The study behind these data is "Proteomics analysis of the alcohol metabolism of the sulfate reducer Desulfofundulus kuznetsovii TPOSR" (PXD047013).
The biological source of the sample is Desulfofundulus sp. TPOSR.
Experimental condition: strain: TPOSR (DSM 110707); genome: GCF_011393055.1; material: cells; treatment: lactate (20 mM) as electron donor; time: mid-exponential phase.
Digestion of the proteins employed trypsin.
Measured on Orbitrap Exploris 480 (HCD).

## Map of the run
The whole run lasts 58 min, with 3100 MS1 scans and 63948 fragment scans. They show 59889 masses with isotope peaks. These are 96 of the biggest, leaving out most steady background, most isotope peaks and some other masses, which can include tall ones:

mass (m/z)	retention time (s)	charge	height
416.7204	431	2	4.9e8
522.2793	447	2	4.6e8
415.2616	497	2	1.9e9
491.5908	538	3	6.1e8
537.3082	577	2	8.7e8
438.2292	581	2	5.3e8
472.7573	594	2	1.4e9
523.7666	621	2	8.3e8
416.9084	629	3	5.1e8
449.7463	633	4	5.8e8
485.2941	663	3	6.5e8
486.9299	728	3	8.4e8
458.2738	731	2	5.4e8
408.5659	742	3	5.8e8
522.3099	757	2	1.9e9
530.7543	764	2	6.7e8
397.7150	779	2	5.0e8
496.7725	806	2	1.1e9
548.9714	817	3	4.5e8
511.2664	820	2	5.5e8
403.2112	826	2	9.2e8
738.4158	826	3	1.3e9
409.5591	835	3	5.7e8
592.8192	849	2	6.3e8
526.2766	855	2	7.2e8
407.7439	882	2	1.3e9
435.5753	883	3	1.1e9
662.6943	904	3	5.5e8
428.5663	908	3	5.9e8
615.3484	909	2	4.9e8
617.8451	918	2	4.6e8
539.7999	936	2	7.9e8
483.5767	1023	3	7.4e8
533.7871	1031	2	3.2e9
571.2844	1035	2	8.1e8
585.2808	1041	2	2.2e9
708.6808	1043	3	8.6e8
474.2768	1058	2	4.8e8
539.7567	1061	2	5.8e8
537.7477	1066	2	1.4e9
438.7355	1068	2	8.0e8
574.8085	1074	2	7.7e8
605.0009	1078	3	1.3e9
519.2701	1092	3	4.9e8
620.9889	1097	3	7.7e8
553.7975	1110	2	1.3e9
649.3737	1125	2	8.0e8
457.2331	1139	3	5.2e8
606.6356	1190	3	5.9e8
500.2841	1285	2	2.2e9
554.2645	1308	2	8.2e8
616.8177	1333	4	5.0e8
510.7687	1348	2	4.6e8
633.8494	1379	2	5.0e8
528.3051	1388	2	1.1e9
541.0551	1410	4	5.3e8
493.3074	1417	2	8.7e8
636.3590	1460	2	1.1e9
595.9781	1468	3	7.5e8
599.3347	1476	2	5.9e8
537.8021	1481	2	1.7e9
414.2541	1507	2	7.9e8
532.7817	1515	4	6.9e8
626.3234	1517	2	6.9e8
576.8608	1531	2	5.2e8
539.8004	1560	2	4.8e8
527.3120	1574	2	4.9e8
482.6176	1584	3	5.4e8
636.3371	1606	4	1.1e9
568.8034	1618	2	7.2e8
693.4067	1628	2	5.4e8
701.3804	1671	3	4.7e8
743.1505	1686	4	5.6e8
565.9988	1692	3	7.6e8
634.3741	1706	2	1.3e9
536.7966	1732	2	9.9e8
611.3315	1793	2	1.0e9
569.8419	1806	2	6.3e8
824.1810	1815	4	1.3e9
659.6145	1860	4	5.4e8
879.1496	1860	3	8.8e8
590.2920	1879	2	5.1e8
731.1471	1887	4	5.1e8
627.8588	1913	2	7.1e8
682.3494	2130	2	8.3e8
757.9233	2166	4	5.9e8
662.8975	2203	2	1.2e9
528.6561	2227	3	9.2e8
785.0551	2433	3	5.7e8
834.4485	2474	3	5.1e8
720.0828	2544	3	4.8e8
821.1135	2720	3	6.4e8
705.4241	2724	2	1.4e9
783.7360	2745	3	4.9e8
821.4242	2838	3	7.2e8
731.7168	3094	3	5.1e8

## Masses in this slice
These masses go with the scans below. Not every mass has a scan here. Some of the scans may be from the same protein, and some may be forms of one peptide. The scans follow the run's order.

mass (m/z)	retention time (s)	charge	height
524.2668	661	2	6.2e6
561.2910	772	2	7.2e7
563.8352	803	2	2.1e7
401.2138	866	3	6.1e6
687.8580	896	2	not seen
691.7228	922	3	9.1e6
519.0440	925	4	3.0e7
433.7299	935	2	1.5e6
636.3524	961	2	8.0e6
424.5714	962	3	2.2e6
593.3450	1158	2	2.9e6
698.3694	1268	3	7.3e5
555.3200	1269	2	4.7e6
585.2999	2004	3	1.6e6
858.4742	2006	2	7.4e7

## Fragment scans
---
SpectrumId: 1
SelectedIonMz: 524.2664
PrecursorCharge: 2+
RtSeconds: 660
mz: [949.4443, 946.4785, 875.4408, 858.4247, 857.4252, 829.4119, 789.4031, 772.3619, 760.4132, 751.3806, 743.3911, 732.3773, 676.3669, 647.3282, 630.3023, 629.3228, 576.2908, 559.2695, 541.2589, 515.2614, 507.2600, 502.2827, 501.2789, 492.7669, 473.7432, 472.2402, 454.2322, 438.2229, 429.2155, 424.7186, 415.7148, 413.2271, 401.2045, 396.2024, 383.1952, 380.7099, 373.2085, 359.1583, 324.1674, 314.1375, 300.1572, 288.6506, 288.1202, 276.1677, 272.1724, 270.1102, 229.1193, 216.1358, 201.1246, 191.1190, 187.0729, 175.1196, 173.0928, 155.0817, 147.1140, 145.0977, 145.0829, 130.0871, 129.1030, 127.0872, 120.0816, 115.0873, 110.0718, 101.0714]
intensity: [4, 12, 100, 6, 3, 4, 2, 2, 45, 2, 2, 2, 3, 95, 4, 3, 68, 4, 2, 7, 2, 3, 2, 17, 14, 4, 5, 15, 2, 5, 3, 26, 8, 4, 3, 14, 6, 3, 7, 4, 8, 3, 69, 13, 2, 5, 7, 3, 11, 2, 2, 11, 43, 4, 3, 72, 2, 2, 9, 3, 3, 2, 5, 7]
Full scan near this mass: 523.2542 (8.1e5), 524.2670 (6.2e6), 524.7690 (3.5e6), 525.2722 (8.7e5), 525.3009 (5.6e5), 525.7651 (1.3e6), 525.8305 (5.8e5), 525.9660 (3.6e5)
Possible sequences:
* TADLAYHTR, 0.99
Peak labels: 875.4408 -> y7+, 647.3282 -> y5+, 145.0977 -> a2+, 288.1202 -> b3+, 576.2908 -> y4+, 760.4132 -> y6+, 173.0928 -> b2+, 413.2271 -> y3+, 438.2229 -> y7++, 473.7432 -> y8++, 380.7099 -> y6++, 276.1677 -> y2+, 946.4785 -> y8+, 201.1246 -> int DL-CO, 175.1196 -> y1+, 300.1572 -> int ADL, 401.2045 -> b4+, 229.1193 -> int DL, 324.1674 -> y5++, 515.2614 -> precursor-H2O++, 373.2085 -> a4+, 110.0718 -> Imm-H, 454.2322 -> b5-H2O+, 270.1102 -> b3-H2O+, 630.3023 -> y5-NH3+, 155.0817 -> b2-H2O+, 472.2402 -> b5+, 396.2024 -> y3-NH3+, 559.2695 -> y4-NH3+, 383.1952 -> b4-H2O+, 857.4252 -> y7-H2O+, 288.6506 -> y4++, 629.3228 -> y5-H2O+, 772.3619 -> b7+, 429.2155 -> y7-H2O++, 187.0729 -> int AD, 743.3911 -> y6-NH3+

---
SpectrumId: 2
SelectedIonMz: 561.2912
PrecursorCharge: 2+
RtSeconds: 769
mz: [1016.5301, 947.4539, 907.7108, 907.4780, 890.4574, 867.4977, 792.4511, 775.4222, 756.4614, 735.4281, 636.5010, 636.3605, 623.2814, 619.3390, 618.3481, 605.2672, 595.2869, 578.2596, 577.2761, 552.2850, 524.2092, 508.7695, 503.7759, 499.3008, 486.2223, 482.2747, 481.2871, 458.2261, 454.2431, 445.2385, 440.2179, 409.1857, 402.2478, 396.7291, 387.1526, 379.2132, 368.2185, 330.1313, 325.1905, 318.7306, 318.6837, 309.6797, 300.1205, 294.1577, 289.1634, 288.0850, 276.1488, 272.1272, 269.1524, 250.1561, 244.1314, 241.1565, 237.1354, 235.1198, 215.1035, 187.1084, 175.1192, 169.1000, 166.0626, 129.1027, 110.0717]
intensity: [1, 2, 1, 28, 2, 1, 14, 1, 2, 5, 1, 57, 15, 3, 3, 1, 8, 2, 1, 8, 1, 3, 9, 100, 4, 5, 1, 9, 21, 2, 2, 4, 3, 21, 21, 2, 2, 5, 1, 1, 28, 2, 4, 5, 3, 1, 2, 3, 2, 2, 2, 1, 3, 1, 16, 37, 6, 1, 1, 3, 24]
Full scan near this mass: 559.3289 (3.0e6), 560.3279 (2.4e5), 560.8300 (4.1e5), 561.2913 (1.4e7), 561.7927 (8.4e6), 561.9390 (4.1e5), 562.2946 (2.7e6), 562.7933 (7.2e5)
Possible sequences:
* DVDGVHPINR, 0.99
Peak labels: 499.3008 -> y4+, 636.3605 -> y5+, 187.1084 -> a2+, 907.4780 -> y8+, 318.6837 -> y5++, 110.0717 -> Imm-H, 387.1526 -> b4+, 454.2431 -> y8++, 396.7291 -> y7++, 215.1035 -> b2+, 623.2814 -> b6+, 792.4511 -> y7+, 503.7759 -> y9++, 458.2261 -> a5+, 595.2869 -> a6+, 552.2850 -> precursor-H2O++, 175.1192 -> y1+, 735.4281 -> y6+, 482.2747 -> y4-NH3+, 330.1313 -> b3+, 294.1577 -> int GVH, 486.2223 -> b5+, 409.1857 -> int DGVH, 619.3390 -> y5-NH3+, 272.1272 -> int VDG, 237.1354 -> int VH, 289.1634 -> y2+, 402.2478 -> y3+, 890.4574 -> y8-NH3+, 368.2185 -> y6++, 445.2385 -> y8-H2O++, 947.4539 -> b9+, 775.4222 -> y7-NH3+, 235.1198 -> int HP, 605.2672 -> b6-H2O+, 325.1905 -> int PIN, 481.2871 -> y4-H2O+

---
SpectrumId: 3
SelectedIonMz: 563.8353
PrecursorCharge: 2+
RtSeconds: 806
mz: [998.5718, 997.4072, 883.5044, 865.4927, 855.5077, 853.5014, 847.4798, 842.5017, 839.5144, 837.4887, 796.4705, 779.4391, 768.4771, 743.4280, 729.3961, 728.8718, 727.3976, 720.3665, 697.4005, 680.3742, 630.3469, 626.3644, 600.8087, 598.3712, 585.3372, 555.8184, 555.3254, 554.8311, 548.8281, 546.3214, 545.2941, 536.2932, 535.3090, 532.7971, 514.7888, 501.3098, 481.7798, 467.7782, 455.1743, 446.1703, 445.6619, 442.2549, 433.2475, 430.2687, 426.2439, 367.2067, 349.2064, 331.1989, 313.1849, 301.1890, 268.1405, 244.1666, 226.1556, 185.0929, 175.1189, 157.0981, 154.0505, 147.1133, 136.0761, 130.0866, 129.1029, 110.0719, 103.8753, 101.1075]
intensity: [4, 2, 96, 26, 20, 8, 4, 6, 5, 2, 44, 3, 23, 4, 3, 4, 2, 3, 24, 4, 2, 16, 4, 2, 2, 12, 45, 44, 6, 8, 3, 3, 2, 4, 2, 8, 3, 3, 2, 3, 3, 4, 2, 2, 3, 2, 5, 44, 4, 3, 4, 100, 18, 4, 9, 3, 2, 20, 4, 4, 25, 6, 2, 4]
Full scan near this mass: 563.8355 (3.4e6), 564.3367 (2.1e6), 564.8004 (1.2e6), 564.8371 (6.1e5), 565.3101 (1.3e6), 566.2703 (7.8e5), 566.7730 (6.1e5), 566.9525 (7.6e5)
Possible sequences:
* QRVLEAVSPK, 0.99
Peak labels: 244.1666 -> y2+, 883.5044 -> b8+, 555.3254 -> precursor-NH3++, 554.8311 -> precursor-H2O++, 331.1989 -> y3+, 796.4705 -> b7+, 865.4927 -> b8-H2O+, 129.1029 -> y1-H2O+, 697.4005 -> b6+, 768.4771 -> a7+, 855.5077 -> a8+, 147.1133 -> y1+, 226.1556 -> y2-H2O+, 626.3644 -> b5+, 501.3098 -> y5+, 842.5017 -> y8+, 349.2064 -> b6++, 130.0866 -> y1-NH3+, 185.0929 -> int SP, 442.2549 -> b8++, 313.1849 -> y3-H2O+, 680.3742 -> b6-NH3+, 101.1075 -> Imm-K, 268.1405 -> b2-NH3+, 743.4280 -> y7+, 779.4391 -> b7-NH3+, 157.0981 -> int SP-CO, 481.7798 -> b9-H2O++, 430.2687 -> y4+, 367.2067 -> b3-NH3+, 630.3469 -> y6+, 598.3712 -> a5+, 433.2475 -> b8-H2O++

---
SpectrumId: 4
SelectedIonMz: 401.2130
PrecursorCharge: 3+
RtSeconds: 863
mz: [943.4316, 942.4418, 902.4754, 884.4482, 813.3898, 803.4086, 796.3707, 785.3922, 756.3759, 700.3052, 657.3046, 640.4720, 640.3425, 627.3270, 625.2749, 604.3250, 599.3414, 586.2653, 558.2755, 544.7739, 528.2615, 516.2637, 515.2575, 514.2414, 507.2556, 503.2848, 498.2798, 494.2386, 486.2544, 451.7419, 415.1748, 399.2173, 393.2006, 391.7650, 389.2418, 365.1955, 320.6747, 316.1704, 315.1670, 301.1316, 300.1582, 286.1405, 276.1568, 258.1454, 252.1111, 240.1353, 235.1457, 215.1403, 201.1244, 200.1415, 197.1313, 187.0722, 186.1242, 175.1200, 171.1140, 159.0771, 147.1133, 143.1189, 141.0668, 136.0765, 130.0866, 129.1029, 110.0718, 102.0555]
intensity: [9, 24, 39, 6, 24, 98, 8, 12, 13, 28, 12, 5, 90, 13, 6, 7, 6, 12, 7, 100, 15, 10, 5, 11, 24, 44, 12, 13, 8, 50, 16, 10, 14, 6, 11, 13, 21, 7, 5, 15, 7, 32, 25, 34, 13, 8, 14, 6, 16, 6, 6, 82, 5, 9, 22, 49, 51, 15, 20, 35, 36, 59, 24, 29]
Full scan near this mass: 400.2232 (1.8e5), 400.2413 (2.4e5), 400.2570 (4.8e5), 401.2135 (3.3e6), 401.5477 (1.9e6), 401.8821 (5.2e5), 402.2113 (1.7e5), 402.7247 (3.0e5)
Possible sequences:
* LGEVYHNIEK, 0.99
Peak labels: 544.7739 -> y9++, 803.4086 -> y6+, 640.3425 -> y5+, 187.0722 -> int GE, 129.1029 -> y1-H2O+, 147.1133 -> y1+, 451.7419 -> y7++, 159.0771 -> int GE-CO, 503.2848 -> y4+, 902.4754 -> y7+, 130.0866 -> y1-NH3+, 136.0765 -> Imm-Y, 258.1454 -> y2-H2O+, 286.1405 -> int GEV, 102.0555 -> Imm-E, 276.1568 -> y2+, 110.0718 -> Imm-H, 507.2556 -> y8-H2O++, 813.3898 -> b7+, 171.1140 -> b2+, 320.6747 -> y5++, 415.1748 -> int YHN, 143.1189 -> a2+, 301.1316 -> int YH, 528.2615 -> b9++, 393.2006 -> y6-H2O++, 252.1111 -> int HN, 365.1955 -> int HNI, 494.2386 -> int HNIE, 785.3922 -> y6-H2O+, 389.2418 -> y3+, 514.2414 -> int VYHN, 516.2637 -> y8++, 486.2544 -> y4-NH3+, 796.3707 -> b7-NH3+, 300.1582 -> b3+

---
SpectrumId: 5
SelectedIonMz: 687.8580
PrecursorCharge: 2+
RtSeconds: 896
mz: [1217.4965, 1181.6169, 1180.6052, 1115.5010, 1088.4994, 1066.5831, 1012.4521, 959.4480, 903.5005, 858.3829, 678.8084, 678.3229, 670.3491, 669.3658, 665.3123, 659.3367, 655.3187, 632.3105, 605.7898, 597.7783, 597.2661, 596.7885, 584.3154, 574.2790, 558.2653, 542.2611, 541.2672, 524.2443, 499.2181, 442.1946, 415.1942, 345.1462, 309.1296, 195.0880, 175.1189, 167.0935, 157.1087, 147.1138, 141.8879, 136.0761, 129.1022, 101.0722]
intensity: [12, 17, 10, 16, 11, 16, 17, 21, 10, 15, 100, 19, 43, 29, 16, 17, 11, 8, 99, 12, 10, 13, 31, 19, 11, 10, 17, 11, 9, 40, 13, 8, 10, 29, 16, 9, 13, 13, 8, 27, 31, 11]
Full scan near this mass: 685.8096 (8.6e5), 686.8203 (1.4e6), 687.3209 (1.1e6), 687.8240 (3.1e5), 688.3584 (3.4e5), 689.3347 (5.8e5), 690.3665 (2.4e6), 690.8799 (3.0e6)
Possible sequences:
* GHNYKEDLSAIK, 0.99
Peak labels: 605.7898 -> b11-H2O++, 129.1022 -> y1-H2O+, 195.0880 -> b2+, 136.0761 -> Imm-Y, 659.3367 -> y11++, 1115.5010 -> b10+, 1066.5831 -> y9+, 147.1138 -> y1+, 558.2653 -> b10++, 903.5005 -> y8+, 1180.6052 -> y10+, 309.1296 -> b3+, 167.0935 -> a2+

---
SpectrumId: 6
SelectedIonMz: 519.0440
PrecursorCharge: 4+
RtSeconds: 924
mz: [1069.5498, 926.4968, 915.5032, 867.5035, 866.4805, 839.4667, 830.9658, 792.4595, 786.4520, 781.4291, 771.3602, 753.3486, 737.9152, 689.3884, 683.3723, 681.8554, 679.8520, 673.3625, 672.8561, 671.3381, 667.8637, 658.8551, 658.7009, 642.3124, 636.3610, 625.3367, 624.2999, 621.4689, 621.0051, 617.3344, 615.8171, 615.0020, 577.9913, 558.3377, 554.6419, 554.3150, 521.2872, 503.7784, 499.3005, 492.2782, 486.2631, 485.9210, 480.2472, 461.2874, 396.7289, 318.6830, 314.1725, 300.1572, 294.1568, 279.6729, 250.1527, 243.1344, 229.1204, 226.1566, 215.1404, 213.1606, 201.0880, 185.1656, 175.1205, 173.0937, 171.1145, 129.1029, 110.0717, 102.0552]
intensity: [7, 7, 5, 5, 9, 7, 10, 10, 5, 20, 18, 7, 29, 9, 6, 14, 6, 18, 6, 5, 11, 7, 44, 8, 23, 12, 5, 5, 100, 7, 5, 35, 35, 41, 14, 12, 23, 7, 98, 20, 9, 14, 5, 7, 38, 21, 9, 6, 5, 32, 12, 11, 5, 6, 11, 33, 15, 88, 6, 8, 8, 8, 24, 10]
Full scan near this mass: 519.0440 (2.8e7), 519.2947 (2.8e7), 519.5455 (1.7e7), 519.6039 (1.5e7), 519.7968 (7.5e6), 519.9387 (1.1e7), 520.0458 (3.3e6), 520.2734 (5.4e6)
Relative to scan 2, the neutral mass is about 951.58 Da heavier. Shared peaks include that scan's y1+, y4+, y5+, y5++, y7+, y7++ and y9++.
Possible sequences:
* VLEAVSPKKDVDGVHPINR, 0.99
Peak labels: 621.0051 -> y17+++, 499.3005 -> y4+, 185.1656 -> a2+, 658.7009 -> y18+++, 396.7289 -> y7++, 577.9913 -> y16+++, 213.1606 -> b2+, 737.9152 -> y13++, 110.0717 -> Imm-H, 521.2872 -> y14+++, 636.3610 -> y5+, 318.6830 -> y5++, 781.4291 -> y14++, 492.2782 -> y13+++, 201.0880 -> int EA, 250.1527 -> y4++, 625.3367 -> y11++, 554.3150 -> y15+++, 243.1344 -> int LE, 215.1404 -> int LE-CO, 792.4595 -> y7+, 102.0552 -> Imm-E, 830.9658 -> y15++, 314.1725 -> int LEA, 866.4805 -> y16++, 689.3884 -> y12++, 173.0937 -> int EA-CO, 171.1145 -> int AV, 503.7784 -> y9++, 226.1566 -> int PK, 300.1572 -> int EAV, 683.3723 -> int PKKDVD, 175.1205 -> y1+, 294.1568 -> int GVH
Probable second peptide in the scan: TPQDTVEIDPTGKR (3+), giving 461.2874 -> y4+, 558.3377 -> y5+, 642.3124 -> b6+, 673.3625 -> y6+, 771.3602 -> b7+, 786.4520 -> y7+

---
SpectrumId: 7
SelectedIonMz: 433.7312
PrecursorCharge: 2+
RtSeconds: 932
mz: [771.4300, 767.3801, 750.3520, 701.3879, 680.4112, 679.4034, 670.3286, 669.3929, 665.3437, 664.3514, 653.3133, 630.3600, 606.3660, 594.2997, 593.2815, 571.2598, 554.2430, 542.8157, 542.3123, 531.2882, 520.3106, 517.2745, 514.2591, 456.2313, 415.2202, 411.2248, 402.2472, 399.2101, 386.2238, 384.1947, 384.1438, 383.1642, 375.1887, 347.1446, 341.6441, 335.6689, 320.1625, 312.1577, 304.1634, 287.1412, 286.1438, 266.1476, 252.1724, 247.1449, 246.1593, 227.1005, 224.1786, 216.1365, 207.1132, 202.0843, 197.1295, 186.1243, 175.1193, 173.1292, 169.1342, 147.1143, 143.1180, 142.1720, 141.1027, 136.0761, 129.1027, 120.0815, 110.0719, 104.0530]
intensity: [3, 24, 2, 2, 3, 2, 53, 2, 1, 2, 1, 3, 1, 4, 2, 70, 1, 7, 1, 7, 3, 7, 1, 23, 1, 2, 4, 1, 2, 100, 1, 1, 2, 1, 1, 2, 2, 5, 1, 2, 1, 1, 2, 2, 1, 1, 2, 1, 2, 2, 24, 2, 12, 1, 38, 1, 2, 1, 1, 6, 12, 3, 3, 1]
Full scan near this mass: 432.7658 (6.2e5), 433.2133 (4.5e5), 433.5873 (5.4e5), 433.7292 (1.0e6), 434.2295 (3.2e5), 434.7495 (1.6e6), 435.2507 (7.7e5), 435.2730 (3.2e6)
Possible sequences:
* VPVDGSHR, 0.99
Peak labels: 384.1947 -> y7++, 571.2598 -> y5+, 670.3286 -> y6+, 169.1342 -> a2+, 197.1295 -> b2+, 767.3801 -> y7+, 456.2313 -> y4+, 175.1193 -> y1+, 312.1577 -> int PVD, 110.0719 -> Imm-H, 335.6689 -> y6++, 375.1887 -> y7-H2O++, 411.2248 -> b4+, 750.3520 -> y7-NH3+, 399.2101 -> y3+

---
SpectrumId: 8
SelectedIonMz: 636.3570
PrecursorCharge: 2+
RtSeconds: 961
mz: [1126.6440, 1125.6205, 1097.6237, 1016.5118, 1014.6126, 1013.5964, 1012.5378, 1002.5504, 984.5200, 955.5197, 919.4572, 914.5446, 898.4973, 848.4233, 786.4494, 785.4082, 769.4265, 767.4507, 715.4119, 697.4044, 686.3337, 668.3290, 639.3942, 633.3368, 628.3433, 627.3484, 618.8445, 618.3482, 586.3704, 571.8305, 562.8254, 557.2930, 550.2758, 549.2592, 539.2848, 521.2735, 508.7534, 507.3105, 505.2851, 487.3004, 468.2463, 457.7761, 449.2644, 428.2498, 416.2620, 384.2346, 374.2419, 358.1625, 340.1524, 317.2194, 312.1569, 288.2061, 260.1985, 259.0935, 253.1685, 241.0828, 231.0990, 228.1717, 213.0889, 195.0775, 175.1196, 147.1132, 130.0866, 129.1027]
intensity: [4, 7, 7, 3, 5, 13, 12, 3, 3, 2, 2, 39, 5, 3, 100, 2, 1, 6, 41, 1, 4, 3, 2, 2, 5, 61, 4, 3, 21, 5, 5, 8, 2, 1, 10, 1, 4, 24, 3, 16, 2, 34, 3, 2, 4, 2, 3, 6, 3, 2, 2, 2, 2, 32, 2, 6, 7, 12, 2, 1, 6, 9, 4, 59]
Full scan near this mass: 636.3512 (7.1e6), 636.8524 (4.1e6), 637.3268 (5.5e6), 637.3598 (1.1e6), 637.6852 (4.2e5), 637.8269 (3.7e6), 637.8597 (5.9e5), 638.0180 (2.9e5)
Possible sequences:
* EEVKAEVAQLR, 0.99
Peak labels: 786.4494 -> y7+, 627.3484 -> precursor-H2O++, 715.4119 -> y6+, 914.5446 -> y8+, 457.7761 -> y8++, 259.0935 -> b2+, 507.3105 -> y9++, 586.3704 -> y5+, 487.3004 -> y4+, 228.1717 -> int VK, 539.2848 -> b5-H2O+, 557.2930 -> b5+, 1125.6205 -> y10-NH3+, 231.0990 -> a2+, 175.1196 -> y1+, 358.1625 -> b3+, 241.0828 -> b2-H2O+, 571.8305 -> y10++, 562.8254 -> y10-H2O++, 416.2620 -> y3+, 686.3337 -> b6+, 449.2644 -> y8-NH3++, 668.3290 -> b6-H2O+, 340.1524 -> b3-H2O+, 288.2061 -> y2+, 428.2498 -> int EVKA, 785.4082 -> b7+, 468.2463 -> b4-H2O+, 769.4265 -> y7-NH3+, 697.4044 -> y6-H2O+

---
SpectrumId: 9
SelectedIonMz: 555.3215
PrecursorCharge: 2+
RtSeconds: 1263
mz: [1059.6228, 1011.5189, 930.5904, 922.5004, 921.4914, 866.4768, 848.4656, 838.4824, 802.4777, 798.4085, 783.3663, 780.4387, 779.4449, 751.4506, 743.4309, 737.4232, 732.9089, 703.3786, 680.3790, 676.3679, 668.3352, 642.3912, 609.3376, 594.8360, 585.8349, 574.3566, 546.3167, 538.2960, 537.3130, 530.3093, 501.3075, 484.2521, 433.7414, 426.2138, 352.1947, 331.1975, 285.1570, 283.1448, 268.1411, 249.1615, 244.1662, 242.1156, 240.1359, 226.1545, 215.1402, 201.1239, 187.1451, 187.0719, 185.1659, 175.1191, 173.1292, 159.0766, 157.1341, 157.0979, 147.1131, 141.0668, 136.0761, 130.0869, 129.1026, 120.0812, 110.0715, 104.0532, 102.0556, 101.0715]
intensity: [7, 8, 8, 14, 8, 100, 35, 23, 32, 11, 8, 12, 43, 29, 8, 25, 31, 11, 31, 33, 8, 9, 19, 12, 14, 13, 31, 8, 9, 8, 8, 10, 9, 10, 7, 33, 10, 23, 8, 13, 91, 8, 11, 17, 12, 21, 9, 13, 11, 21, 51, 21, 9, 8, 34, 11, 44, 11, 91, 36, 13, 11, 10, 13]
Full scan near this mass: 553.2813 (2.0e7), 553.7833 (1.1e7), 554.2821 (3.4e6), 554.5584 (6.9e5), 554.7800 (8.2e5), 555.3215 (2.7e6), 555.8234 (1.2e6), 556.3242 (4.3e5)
Against scan 3, the neutral mass is about 17.03 Da lighter. The peaks in common include that scan's y1+, y2+, y3+, y5+ and y7+. Shifted by that mass, divided by the ion's charge: scan 3's b5+ to 609.3376, b6+ to 680.3790, b7+ to 779.4449, b8+ to 866.4768, b8++ to 433.7414.
Possible sequences:
* [Gln->pyro-Glu]-QRVLEAVSPK, 0.99
Peak labels: 866.4768 -> b8+, 129.1026 -> y1-H2O+, 244.1662 -> y2+, 779.4449 -> b7+, 848.4656 -> b8-H2O+, 147.1131 -> y1+, 331.1975 -> y3+, 680.3790 -> b6+, 546.3167 -> precursor-H2O++, 751.4506 -> a7+, 838.4824 -> a8+, 609.3376 -> b5+, 226.1545 -> y2-H2O+, 101.0715 -> Imm-Q, 130.0869 -> y1-NH3+, 102.0556 -> Imm-E, 433.7414 -> b8++, 743.4309 -> y7+, 268.1411 -> b2+, 501.3075 -> y5+

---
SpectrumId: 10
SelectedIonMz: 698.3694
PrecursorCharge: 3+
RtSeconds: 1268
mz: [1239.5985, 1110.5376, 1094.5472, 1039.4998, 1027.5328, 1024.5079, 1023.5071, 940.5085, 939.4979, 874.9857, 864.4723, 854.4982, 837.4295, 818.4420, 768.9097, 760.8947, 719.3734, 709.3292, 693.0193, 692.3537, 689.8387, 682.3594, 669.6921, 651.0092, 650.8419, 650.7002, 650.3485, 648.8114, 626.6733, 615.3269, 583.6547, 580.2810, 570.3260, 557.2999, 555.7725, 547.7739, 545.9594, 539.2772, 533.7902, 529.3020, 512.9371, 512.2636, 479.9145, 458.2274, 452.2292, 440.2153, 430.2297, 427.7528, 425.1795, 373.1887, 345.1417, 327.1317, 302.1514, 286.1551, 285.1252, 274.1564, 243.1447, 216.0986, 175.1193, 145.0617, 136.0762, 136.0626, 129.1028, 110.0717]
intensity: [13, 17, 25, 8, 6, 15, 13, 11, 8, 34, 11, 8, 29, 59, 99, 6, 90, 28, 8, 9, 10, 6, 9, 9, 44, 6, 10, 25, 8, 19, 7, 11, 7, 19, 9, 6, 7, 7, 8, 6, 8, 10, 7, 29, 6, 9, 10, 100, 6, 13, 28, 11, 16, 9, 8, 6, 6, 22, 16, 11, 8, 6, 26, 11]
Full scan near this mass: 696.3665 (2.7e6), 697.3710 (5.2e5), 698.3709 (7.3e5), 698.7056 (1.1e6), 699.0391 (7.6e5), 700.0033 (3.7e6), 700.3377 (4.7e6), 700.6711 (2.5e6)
Possible sequences:
* SGAELVVHAYPDGRAPGLQR, 0.99
Peak labels: 427.7528 -> y8++, 768.9097 -> y14++, 719.3734 -> y13++, 818.4420 -> y15++, 650.8419 -> y12++, 874.9857 -> y16++, 458.2274 -> b5+, 345.1417 -> b4+, 648.8114 -> b13++, 216.0986 -> b3+, 557.2999 -> b6+, 615.3269 -> y11++, 175.1193 -> y1+, 1239.5985 -> b12+, 145.0617 -> b2+, 110.0717 -> Imm-H, 327.1317 -> b4-H2O+, 864.4723 -> b9+, 430.2297 -> a5+, 650.3485 -> y18+++, 440.2153 -> b5-H2O+, 692.3537 -> precursor-H2O+++, 286.1551 -> y2-NH3+, 533.7902 -> y10++, 939.4979 -> y17++, 626.6733 -> y17+++, 136.0762 -> Imm-Y, 854.4982 -> y8+, 539.2772 -> b6-H2O+, 1027.5328 -> b10+, 529.3020 -> a6+

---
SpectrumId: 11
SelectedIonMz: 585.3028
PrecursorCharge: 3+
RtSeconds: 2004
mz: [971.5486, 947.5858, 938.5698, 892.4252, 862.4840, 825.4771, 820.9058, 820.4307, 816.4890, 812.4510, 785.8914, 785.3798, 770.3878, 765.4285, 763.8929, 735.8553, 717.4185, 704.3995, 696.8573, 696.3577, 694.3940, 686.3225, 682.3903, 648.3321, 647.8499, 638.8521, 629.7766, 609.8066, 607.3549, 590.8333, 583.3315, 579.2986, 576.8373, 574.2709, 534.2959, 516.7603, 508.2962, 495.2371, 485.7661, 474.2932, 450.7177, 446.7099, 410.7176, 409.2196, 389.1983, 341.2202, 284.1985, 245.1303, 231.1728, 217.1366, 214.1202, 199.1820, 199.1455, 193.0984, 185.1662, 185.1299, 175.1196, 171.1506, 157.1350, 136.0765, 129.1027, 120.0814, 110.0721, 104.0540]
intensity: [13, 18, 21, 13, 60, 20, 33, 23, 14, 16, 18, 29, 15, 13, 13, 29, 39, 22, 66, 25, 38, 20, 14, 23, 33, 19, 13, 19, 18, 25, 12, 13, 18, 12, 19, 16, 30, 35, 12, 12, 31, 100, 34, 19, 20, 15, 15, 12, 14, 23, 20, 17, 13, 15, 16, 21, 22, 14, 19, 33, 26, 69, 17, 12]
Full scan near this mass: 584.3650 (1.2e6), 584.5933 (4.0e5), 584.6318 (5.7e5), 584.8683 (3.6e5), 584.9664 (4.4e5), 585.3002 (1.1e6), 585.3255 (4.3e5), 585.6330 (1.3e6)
Possible sequences:
* LAVVLAGDDPASVVYAR and a potassium ion in place of a proton (+37.956 Da), position not fixed by the fragments, 0.90
Peak labels: 862.4840 -> y8+, 694.3940 -> y6+, 136.0765 -> Imm-Y, 820.9058 -> y16++, 508.2962 -> y4+, 785.3798 -> y15++, 735.8553 -> y14++, 175.1196 -> y1+, 185.1299 -> b2+, 686.3225 -> y13++, 157.1350 -> a2+, 409.2196 -> y3+, 607.3549 -> y5+, 284.1985 -> b3+, 341.2202 -> int VLAG, 765.4285 -> y7+, 629.7766 -> y12++, 579.2986 -> precursor-H2O+++, 892.4252 -> b9+

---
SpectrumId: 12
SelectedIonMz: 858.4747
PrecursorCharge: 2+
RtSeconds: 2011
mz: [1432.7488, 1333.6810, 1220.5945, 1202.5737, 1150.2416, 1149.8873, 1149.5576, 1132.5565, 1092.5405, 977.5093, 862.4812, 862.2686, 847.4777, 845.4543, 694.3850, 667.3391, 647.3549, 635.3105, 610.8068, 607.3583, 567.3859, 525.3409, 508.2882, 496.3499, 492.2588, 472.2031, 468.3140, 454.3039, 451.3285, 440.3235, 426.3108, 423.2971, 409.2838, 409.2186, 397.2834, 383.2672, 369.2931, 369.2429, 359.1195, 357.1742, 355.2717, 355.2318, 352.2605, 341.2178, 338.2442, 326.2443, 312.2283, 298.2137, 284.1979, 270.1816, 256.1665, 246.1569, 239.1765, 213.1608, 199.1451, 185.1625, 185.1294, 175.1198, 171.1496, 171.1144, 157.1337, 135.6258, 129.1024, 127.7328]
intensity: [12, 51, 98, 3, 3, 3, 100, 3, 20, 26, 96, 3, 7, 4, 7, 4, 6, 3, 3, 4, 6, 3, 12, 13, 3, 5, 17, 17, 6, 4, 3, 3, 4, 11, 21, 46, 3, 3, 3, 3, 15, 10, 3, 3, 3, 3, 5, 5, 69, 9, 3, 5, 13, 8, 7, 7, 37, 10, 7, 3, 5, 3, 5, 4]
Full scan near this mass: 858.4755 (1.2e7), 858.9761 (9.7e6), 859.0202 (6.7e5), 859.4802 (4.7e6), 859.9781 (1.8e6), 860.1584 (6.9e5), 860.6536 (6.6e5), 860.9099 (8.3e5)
Against scan 11, the neutral mass is about 37.95 Da lighter. The peaks in common include scan 11's b2+, b3+, y1+, y3+, y4+, y5+, y6+ and y8+. Moved by the same mass, divided by the ion's charge: that scan's y12++ to 610.8068, y13++ to 667.3391.
Possible sequences:
* LAVVLAGDDPASVVYAR, 0.99
Peak labels: 1149.5576 -> y11+, 1220.5945 -> y12+, 862.4812 -> y8+, 284.1979 -> b3+, 1333.6810 -> y13+, 383.2672 -> b4+, 185.1294 -> b2+, 977.5093 -> y9+, 1092.5405 -> y10+, 355.2717 -> a4+, 496.3499 -> b5+, 508.2882 -> y4+, 1432.7488 -> y14+, 409.2186 -> y3+, 175.1198 -> y1+, 270.1816 -> int AVV, 213.1608 -> int VL, 199.1451 -> int VV, 694.3850 -> y6+, 171.1496 -> int VV-CO, 567.3859 -> b6+, 157.1337 -> a2+, 312.2283 -> int VVL, 246.1569 -> y2+, 607.3583 -> y5+, 667.3391 -> y13++, 845.4543 -> y8-NH3+, 341.2178 -> int VLAG, 1202.5737 -> y12-H2O+, 610.8068 -> y12++, 359.1195 -> int AGDD, 171.1144 -> int AV

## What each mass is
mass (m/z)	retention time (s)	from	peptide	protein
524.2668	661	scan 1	TADLAYHTR	folD
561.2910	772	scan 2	DVDGVHPINR	folD
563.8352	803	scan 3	QRVLEAVSPK	folD
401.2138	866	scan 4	LGEVYHNIEK	Universal stress protein family protein (A0A1M6J4N6)
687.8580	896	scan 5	GHNYKEDLSAIK	Uncharacterized membrane-anchored protein (A0A1M6I6V6)
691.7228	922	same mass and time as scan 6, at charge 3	VLEAVSPKKDVDGVHPINR	folD
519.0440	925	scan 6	VLEAVSPKKDVDGVHPINR	folD
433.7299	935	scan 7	VPVDGSHR	Universal stress protein family protein (A0A1M6J4N6)
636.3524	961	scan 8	EEVKAEVAQLR	folD
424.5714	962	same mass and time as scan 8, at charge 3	EEVKAEVAQLR	folD
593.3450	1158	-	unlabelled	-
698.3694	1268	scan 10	SGAELVVHAYPDGRAPGLQR	Uncharacterized membrane-anchored protein (A0A1M6I6V6)
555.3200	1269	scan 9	[Gln->pyro-Glu]-QRVLEAVSPK	folD
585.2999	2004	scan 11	LAVVLAGDDPASVVYAR + a potassium ion in place of a proton (+37.956 Da) (site open)	folD
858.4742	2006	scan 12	LAVVLAGDDPASVVYAR	folD

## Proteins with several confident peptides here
- Scans 1, 2, 3, 6, 8, 9, 11 and 12: 6 peptides of Bifunctional protein FolD (folD, A0A1M6I5N1, Desulfofundulus thermosubterraneus). These scans cover residues 17-27, 35-51, 107-127 and 192-200 of its 283 residues.
- Scans 4 and 7: 2 peptides of Universal stress protein family protein (SAMN02745219_02505, A0A1M6J4N6, Desulfofundulus thermosubterraneus). These scans cover residues 7-14 and 53-62 of its 66 residues.
- Scans 5 and 10: 2 peptides of Uncharacterized membrane-anchored protein (SAMN02745219_02224, A0A1M6I6V6, Desulfofundulus thermosubterraneus). These scans cover residues 175-186 and 230-249 of its 373 residues.